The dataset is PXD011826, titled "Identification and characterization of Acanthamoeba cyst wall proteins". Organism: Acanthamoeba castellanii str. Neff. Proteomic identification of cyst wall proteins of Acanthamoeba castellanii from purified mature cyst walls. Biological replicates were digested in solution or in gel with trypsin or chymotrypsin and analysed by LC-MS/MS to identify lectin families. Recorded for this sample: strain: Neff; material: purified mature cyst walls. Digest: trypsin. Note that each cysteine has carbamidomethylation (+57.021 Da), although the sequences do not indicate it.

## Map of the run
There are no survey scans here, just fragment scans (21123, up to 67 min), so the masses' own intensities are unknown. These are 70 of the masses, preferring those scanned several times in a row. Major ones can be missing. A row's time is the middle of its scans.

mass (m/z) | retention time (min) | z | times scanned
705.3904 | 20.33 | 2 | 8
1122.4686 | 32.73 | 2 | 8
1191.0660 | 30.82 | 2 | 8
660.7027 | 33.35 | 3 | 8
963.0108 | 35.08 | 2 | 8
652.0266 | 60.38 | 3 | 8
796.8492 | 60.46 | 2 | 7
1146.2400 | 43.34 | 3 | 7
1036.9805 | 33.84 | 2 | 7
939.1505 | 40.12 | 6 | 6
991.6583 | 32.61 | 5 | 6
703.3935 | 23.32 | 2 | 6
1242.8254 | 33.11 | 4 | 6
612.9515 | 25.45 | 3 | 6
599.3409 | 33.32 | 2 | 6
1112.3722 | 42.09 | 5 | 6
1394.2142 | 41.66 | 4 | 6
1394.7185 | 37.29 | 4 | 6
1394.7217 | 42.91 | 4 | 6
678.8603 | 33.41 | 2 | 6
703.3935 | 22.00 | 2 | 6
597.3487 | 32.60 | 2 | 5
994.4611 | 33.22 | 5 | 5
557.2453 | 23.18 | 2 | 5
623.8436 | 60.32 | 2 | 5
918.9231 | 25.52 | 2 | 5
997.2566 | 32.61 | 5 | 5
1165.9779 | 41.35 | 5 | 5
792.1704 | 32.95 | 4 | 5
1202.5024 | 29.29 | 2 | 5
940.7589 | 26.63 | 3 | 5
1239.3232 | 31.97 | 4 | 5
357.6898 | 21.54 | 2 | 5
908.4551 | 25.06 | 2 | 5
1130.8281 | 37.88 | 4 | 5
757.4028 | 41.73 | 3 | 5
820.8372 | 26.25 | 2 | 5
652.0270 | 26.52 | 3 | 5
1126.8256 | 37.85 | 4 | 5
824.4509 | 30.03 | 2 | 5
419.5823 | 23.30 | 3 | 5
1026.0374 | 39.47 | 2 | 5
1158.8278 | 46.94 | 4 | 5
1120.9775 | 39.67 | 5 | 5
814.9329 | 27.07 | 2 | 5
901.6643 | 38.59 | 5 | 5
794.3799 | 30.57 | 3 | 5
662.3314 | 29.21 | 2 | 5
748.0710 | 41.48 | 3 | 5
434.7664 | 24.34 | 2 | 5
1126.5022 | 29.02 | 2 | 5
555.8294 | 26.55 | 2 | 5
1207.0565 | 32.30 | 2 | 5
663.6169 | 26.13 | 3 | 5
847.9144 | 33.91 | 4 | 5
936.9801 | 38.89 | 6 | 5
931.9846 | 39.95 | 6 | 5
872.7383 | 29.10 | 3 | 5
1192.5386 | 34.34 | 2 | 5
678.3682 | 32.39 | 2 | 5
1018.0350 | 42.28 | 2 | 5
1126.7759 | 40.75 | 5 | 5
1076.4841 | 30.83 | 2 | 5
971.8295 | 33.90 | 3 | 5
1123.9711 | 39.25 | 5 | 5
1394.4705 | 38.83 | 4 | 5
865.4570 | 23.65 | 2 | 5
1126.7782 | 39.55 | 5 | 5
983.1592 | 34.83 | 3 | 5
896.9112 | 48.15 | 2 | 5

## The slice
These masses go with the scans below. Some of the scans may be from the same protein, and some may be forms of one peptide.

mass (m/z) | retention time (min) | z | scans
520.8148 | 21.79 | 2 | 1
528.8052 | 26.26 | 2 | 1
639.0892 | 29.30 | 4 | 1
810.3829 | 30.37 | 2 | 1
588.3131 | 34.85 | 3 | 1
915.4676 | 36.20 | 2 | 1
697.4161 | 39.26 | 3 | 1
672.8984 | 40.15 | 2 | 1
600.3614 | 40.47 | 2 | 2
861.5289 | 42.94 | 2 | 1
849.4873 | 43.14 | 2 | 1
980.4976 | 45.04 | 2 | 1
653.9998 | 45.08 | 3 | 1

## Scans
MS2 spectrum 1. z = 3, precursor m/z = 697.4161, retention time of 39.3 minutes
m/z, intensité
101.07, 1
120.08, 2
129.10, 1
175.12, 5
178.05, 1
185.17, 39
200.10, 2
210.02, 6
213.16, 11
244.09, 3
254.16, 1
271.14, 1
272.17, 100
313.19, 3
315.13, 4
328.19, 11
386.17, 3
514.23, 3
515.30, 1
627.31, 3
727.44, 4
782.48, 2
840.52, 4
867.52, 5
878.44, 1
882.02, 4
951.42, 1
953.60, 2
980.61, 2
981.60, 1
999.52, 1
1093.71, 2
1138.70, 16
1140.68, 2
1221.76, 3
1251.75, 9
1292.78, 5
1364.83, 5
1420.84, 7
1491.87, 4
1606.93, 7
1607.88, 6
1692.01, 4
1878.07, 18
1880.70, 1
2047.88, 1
Interpretation: LVDAGAAQLLGQLLLVKDPR
Certainty: near certain, 99%
What each peak is: imm(Q) (101.07), y1 (175.12), a2 (185.17), AQ internal (200.10), b2 (213.16), DAG internal (244.09), y2-H2O (254.16), AAQ internal (271.14), y2 (272.17), AQL internal (313.19), DAGA internal (315.13), b3 (328.19), y4 (515.30), y6 (727.44), y14²⁺ (782.48), y7 (840.52), y17²⁺ (882.02), y8 (953.60), y10 (1138.70), y11 (1251.75), y16 (1692.01), y18 (1878.07)

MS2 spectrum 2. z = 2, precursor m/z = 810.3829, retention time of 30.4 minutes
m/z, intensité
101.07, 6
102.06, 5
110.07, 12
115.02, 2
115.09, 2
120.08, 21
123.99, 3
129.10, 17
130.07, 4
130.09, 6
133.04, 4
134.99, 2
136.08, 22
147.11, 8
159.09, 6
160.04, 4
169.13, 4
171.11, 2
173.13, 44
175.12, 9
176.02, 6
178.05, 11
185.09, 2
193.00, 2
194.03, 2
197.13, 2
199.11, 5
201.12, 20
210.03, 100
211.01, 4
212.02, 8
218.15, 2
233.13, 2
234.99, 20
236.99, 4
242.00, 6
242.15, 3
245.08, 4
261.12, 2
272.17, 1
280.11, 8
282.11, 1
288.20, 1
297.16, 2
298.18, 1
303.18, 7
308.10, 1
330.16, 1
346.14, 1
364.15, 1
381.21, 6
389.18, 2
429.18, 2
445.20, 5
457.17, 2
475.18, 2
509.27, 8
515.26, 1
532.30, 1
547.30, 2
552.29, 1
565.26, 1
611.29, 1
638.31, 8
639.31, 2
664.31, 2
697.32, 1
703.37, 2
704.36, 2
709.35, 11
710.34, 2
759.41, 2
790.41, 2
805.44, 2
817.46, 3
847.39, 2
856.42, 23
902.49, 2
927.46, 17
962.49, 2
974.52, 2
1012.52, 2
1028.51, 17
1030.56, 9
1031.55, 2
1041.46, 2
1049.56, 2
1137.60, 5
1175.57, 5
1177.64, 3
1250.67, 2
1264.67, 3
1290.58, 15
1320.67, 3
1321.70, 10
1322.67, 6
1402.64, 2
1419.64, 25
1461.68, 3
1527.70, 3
Interpretation: TVEDFTAFAEGAYAK
Certainty: near certain, 99%
What each peak is: imm(E) (102.06), imm(F) (120.08), y1-H2O (129.10), y1-NH3 (130.09), imm(Y) (136.08), y1 (147.11), a2 (173.13), b2 (201.12), y2 (218.15), ED internal (245.08), b3 (330.16), DFT-H2O internal (346.14), DFT internal (364.15), y3 (381.21), b4 (445.20), y5 (509.27), y6 (638.31), y7 (709.35), y8 (856.42), y9 (927.46), y10 (1028.51), y11 (1175.57), y13 (1419.64)

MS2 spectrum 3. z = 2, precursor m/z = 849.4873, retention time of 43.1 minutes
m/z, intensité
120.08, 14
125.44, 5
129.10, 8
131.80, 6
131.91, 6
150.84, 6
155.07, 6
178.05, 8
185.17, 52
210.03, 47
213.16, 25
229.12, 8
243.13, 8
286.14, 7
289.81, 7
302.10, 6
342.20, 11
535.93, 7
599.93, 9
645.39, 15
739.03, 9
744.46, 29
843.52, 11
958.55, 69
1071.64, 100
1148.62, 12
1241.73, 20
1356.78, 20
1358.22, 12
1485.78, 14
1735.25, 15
Interpretation: LVEDGLIDVVLNGLTK
Certainty: near certain, 99%
What each peak is: y1-H2O (129.10), a2 (185.17), b2 (213.16), VE internal (229.12), EDG internal (302.10), b3 (342.20), y6 (645.39), y7 (744.46), y8 (843.52), y9 (958.55), y10 (1071.64), y12 (1241.73), y13 (1356.78)

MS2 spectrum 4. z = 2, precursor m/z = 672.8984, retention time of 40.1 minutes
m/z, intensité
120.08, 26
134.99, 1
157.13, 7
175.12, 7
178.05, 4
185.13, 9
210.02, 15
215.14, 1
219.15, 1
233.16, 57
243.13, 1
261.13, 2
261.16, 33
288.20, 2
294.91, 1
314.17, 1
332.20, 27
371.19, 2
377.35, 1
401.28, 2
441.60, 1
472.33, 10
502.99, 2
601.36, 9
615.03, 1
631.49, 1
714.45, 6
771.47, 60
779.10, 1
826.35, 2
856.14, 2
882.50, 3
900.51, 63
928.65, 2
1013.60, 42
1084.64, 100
Interpretation: FIALEGLEAIIR
Certainty: near certain, 99%
What each peak is: imm(F) (120.08), IA-CO internal (157.13), y1 (175.12), IA internal (185.13), LE-CO internal (215.14), a2 (233.16), LE internal (243.13), b2 (261.16), y2 (288.20), ALE internal (314.17), b3 (332.20), ALEG internal (371.19), y3 (401.28), y4 (472.33), y5 (601.36), y6 (714.45), y7 (771.47), y8-H2O (882.50), y8 (900.51), y9 (1013.60), y10 (1084.64)

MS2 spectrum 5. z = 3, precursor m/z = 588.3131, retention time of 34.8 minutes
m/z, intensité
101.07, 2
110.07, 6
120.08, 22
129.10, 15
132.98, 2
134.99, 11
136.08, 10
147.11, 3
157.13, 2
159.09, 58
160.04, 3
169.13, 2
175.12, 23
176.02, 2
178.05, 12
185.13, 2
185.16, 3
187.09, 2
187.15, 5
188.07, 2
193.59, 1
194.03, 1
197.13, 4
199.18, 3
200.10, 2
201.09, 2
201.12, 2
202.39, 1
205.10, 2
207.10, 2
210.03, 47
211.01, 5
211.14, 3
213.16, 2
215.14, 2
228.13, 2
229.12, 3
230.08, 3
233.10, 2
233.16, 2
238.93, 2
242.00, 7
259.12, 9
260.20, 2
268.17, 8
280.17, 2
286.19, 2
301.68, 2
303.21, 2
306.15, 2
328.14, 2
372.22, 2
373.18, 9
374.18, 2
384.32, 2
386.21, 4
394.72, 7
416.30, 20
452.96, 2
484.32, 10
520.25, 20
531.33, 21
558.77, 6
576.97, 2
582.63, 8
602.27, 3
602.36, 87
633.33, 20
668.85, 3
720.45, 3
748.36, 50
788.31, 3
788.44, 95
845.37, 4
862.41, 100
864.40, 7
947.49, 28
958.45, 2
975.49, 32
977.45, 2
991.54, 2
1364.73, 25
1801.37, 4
Interpretation: RTDFLDNLWADIKR
Certainty: near certain, 99%
What each peak is: imm(F) (120.08), imm(W) (159.09), y1 (175.12), LD-CO internal (201.12), NL internal (228.13), LD internal (229.12), DN internal (230.08), y2-NH3 (286.19), y5²⁺ (301.68), y2 (303.21), b3 (373.18), y6-NH3²⁺ (386.21), y6²⁺ (394.72), y3 (416.30), b4 (520.25), y4 (531.33), precursor-NH3³⁺ (582.63), y5 (602.36), b5 (633.33), b6 (748.36), y6 (788.44), b7 (862.41), a8 (947.49), b8 (975.49)

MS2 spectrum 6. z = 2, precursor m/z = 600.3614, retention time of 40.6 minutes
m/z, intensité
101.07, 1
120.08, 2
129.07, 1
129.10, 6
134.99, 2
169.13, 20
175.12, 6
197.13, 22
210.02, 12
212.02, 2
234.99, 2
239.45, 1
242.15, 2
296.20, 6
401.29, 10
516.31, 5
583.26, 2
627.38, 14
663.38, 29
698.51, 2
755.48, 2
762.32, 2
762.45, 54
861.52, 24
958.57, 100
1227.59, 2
Interpretation: GALPVVFDLLR
Certainty: near certain, 99%
What each peak is: a2 (101.07), imm(F) (120.08), b2 (129.07), PV-CO internal (169.13), y1 (175.12), PV internal (197.13), b3 (242.15), PVV internal (296.20), y3 (401.29), y4 (516.31), y5 (663.38), y6 (762.45), y7 (861.52), y8 (958.57)

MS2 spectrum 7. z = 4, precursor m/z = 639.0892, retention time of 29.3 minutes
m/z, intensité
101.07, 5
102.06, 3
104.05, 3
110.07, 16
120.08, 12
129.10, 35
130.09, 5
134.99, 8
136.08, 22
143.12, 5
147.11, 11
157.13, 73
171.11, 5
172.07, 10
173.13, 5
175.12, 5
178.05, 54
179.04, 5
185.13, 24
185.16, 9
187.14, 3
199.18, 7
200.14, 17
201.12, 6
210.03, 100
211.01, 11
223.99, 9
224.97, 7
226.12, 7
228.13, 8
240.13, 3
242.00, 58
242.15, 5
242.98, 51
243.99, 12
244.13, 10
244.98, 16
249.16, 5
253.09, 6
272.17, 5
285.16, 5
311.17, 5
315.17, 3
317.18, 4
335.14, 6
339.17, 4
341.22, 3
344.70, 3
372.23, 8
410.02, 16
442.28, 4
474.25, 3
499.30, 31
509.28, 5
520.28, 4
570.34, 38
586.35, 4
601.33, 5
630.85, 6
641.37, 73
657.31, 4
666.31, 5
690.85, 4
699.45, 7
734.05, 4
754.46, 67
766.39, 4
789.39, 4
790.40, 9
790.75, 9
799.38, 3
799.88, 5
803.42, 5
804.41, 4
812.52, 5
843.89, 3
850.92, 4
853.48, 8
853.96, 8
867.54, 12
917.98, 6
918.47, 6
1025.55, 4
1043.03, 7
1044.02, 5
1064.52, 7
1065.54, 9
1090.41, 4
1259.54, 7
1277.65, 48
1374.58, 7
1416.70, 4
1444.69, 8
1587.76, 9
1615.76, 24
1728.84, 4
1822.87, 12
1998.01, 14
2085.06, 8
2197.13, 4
Interpretation: ALGNLSYEHEESIDKIIAAGAVPR
Certainty: near certain, 99%
What each peak is: imm(E) (102.06), imm(H) (110.07), imm(Y) (136.08), a2 (157.13), y1 (175.12), b2 (185.13), GAV internal (228.13), b3 (242.15), y2 (272.17), LGN internal (285.16), NLS internal (315.17), b4-NH3 (339.17), y4 (442.28), y5 (499.30), y6 (570.34), y7 (641.37), y8 (754.46), y22³⁺ (790.40), b15²⁺ (843.89), y16²⁺ (853.48), y9 (867.54), y17²⁺ (917.98), y19²⁺ (1043.03), y18 (1998.01), y19 (2085.06)

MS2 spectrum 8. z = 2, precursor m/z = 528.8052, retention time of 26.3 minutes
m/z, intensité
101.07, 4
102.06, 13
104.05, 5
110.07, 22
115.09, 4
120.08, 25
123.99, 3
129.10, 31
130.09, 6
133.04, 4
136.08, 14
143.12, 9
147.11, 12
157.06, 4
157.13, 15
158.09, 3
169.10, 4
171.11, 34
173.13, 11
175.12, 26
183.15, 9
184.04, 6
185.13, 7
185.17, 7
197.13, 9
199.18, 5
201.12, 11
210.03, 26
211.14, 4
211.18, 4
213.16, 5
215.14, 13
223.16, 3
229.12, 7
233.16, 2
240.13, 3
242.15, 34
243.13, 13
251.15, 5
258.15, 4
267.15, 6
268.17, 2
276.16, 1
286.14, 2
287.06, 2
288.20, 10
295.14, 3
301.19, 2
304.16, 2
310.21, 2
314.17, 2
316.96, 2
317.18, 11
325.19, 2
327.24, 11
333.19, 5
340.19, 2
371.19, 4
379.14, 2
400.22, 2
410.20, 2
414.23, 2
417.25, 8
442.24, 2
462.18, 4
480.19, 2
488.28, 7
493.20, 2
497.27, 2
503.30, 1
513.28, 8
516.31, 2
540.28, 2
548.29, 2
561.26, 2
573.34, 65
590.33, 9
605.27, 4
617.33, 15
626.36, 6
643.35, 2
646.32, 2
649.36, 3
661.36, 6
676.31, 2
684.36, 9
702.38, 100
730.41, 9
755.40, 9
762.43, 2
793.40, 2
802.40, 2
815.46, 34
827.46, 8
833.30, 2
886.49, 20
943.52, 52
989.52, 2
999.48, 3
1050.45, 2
Interpretation: LGAIEGVLER
Certainty: near certain, 99%
What each peak is: imm(E) (102.06), a2 (143.12), AI-CO internal (157.13), y1-NH3 (158.09), b2 (171.11), y1 (175.12), AI internal (185.13), VL-CO internal (185.17), VL internal (213.16), IE-CO internal (215.14), b3 (242.15), IE internal (243.13), EGV internal (286.14), y2 (304.16), AIE internal (314.17), GAIE internal (371.19), y3-NH3 (400.22), y3 (417.25), y4 (516.31), y5 (573.34), y6-H2O (684.36), y6 (702.38), y7 (815.46), y8 (886.49), y9 (943.52)

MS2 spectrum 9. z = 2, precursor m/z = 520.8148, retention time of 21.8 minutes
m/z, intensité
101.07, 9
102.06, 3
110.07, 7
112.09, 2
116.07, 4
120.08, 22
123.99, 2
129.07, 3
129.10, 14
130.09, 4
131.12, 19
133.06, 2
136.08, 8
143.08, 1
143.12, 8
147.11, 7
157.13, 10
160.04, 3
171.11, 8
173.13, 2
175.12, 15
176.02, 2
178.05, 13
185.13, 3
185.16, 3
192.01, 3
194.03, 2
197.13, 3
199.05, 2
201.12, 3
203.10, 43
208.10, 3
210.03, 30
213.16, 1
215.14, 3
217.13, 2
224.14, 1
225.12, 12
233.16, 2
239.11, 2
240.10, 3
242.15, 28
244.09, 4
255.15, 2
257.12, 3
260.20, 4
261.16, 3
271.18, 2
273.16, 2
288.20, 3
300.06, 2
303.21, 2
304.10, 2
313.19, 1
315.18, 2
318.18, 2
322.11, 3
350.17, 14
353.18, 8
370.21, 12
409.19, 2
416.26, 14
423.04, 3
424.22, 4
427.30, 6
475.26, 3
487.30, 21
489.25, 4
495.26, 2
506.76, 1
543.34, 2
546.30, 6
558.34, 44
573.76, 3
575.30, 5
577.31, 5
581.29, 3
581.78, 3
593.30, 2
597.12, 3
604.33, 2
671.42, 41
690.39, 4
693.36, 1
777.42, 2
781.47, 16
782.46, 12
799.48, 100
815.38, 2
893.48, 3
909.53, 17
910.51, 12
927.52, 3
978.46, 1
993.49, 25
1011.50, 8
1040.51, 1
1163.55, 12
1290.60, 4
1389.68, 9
Interpretation: LQQLAAGALR
Certainty: near certain, 99%
What each peak is: imm(Q) (101.07), imm(R-NH3) (112.09), AG internal (129.07), AA internal (143.08), LA-CO internal (157.13), y1 (175.12), LA internal (185.13), b2-H2O (224.14), b2-NH3 (225.12), b2 (242.15), QQ internal (257.12), y2-NH3 (271.18), y2 (288.20), QLA internal (313.19), b3-NH3 (353.18), b3 (370.21), y4 (416.26), y5 (487.30), y6 (558.34), y7 (671.42), y8-NH3 (782.46), y8 (799.48), y9-NH3 (910.51)

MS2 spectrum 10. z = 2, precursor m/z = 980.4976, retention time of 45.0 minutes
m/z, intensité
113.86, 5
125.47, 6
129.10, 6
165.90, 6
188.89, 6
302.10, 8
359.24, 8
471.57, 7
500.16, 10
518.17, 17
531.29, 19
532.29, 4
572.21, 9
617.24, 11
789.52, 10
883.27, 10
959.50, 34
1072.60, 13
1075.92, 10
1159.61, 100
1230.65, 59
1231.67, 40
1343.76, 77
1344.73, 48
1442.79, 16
Interpretation: SEDDAVLASLTEVVGDLAR
Certainty: very likely, 90%
What each peak is: DDA internal (302.10), y3 (359.24), b5-H2O (500.16), b5 (518.17), y5 (531.29), b6 (617.24), y9 (959.50), y10 (1072.60), y11 (1159.61), y12 (1230.65), y13 (1343.76)

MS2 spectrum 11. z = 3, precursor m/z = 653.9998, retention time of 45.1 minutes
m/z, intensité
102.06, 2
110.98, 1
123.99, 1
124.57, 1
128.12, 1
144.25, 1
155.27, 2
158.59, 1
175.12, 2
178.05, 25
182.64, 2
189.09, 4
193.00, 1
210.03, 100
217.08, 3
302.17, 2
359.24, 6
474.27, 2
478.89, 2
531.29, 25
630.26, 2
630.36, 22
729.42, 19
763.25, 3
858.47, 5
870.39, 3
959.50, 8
Interpretation: SEDDAVLASLTEVVGDLAR
Certainty: near certain, 99%
What each peak is: imm(E) (102.06), y1 (175.12), a2 (189.09), b2 (217.08), SLT internal (302.17), y3 (359.24), y4 (474.27), y5 (531.29), y6 (630.36), y7 (729.42), y8 (858.47), b9-H2O (870.39)

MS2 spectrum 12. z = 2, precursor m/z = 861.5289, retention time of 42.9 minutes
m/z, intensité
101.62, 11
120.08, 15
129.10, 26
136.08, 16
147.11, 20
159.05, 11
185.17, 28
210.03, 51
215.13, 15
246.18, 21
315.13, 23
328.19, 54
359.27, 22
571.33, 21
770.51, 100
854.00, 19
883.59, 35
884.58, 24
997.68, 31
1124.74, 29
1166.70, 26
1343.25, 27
Compared with scan 1, the neutral mass is about 368.18 Da lighter. Recurring here: scan 1's b3. Shifted by that mass: that scan's y4 to 147.11 (y1 here), y6 to 359.27 (y3 here), y10 to 770.51 (y7 here).
Interpretation: LVDAGAAQLLGQLLLVK
Certainty: very likely, 90%
What each peak is: y1-H2O (129.10), y1 (147.11), a2 (185.17), y2 (246.18), DAGA internal (315.13), b3 (328.19), y3 (359.27), y7 (770.51), y8 (883.59), y10 (1124.74)

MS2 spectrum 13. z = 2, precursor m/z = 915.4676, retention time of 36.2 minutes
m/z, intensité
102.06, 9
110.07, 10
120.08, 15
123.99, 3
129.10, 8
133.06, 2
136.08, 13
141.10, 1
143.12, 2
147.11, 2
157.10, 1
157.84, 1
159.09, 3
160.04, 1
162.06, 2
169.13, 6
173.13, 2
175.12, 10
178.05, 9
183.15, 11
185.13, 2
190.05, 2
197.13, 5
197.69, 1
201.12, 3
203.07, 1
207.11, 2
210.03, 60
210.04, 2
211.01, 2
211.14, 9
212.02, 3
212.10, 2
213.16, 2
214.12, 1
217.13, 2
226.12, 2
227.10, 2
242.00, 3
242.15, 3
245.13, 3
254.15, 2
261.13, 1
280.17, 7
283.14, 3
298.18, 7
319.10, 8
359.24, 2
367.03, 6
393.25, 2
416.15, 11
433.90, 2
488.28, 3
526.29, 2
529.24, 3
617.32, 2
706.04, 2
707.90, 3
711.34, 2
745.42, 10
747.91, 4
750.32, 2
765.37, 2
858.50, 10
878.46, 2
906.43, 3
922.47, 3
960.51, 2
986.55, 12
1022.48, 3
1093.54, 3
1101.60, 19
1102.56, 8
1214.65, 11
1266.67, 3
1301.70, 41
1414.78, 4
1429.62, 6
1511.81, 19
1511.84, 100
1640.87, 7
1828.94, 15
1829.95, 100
Interpretation: [Acetyl]-M[Oxidation]EPLSLDQLKEELAR
Certainty: near certain, 99%
What each peak is: imm(E) (102.06), a1 (162.06), y1 (175.12), b1 (190.05), PLS-H2O internal (280.17), PLS internal (298.18), b2 (319.10), y3 (359.24), b3 (416.15), y4 (488.28), PLSLD internal (526.29), b4 (529.24), y5 (617.32), y12²⁺ (707.90), b6-H2O (711.34), y6 (745.42), y13-NH3²⁺ (747.91), y7 (858.50), y8 (986.55), y9 (1101.60), y10 (1214.65), y11 (1301.70), y12 (1414.78), y13 (1511.84), y14 (1640.87)

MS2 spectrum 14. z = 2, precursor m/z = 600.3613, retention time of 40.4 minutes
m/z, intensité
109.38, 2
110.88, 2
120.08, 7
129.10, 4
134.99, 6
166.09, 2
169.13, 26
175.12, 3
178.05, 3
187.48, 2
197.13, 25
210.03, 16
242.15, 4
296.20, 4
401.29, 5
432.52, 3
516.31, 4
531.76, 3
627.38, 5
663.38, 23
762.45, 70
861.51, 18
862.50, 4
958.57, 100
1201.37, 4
The same precursor as scan 6 and at about the same time. Shared peaks include scan 6's b3, y1, y3, y4, y5, y6, y7 and y8.
Interpretation: GALPVVFDLLR
Certainty: near certain, 99%
What each peak is: imm(F) (120.08), PV-CO internal (169.13), y1 (175.12), PV internal (197.13), b3 (242.15), PVV internal (296.20), y3 (401.29), y4 (516.31), y5 (663.38), y6 (762.45), y7 (861.51), y8 (958.57)

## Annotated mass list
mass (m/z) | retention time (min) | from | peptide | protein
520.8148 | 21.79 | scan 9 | LQQLAAGALR | Vacuolar protein 8 (L8HMP1)
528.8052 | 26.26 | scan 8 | LGAIEGVLER | Vacuolar protein 8 (L8HMP1)
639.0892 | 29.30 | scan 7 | ALGNLSYEHEESIDKIIAAGAVPR | Vacuolar protein 8 (L8HMP1)
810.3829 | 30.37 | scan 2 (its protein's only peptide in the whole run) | TVEDFTAFAEGAYAK | Protein disulfideisomerase domain containing protein (L8HC71) (rests on one peptide)
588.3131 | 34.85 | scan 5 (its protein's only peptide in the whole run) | RTDFLDNLWADIKR | WH2 motif domain containing protein (L8GHP1) (rests on one peptide)
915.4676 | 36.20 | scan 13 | [Acetyl]-M[Oxidation]EPLSLDQLKEELAR | Vacuolar protein 8 (L8HMP1)
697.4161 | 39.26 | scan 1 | LVDAGAAQLLGQLLLVKDPR | Vacuolar protein 8 (L8HMP1)
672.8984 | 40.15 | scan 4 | FIALEGLEAIIR | Vacuolar protein 8 (L8HMP1)
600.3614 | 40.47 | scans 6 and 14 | GALPVVFDLLR | Vacuolar protein 8 (L8HMP1)
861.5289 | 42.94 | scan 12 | LVDAGAAQLLGQLLLVK | Vacuolar protein 8 (L8HMP1)
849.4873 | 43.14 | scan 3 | LVEDGLIDVVLNGLTK | Vacuolar protein 8 (L8HMP1)
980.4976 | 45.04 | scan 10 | SEDDAVLASLTEVVGDLAR | Vacuolar protein 8 (L8HMP1)
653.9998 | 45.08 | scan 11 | SEDDAVLASLTEVVGDLAR | Vacuolar protein 8 (L8HMP1)

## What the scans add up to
- Scans 1, 3, 4, 6, 7, 8, 9, 10, 11, 12, 13 and 14: 10 peptides of Vacuolar protein 8 (ACA1_119230, L8HMP1). These scans cover residues 1-15, 42-60, 68-77, 97-120, 157-167, 358-387, 440-451 and 541-556 of its 618 residues.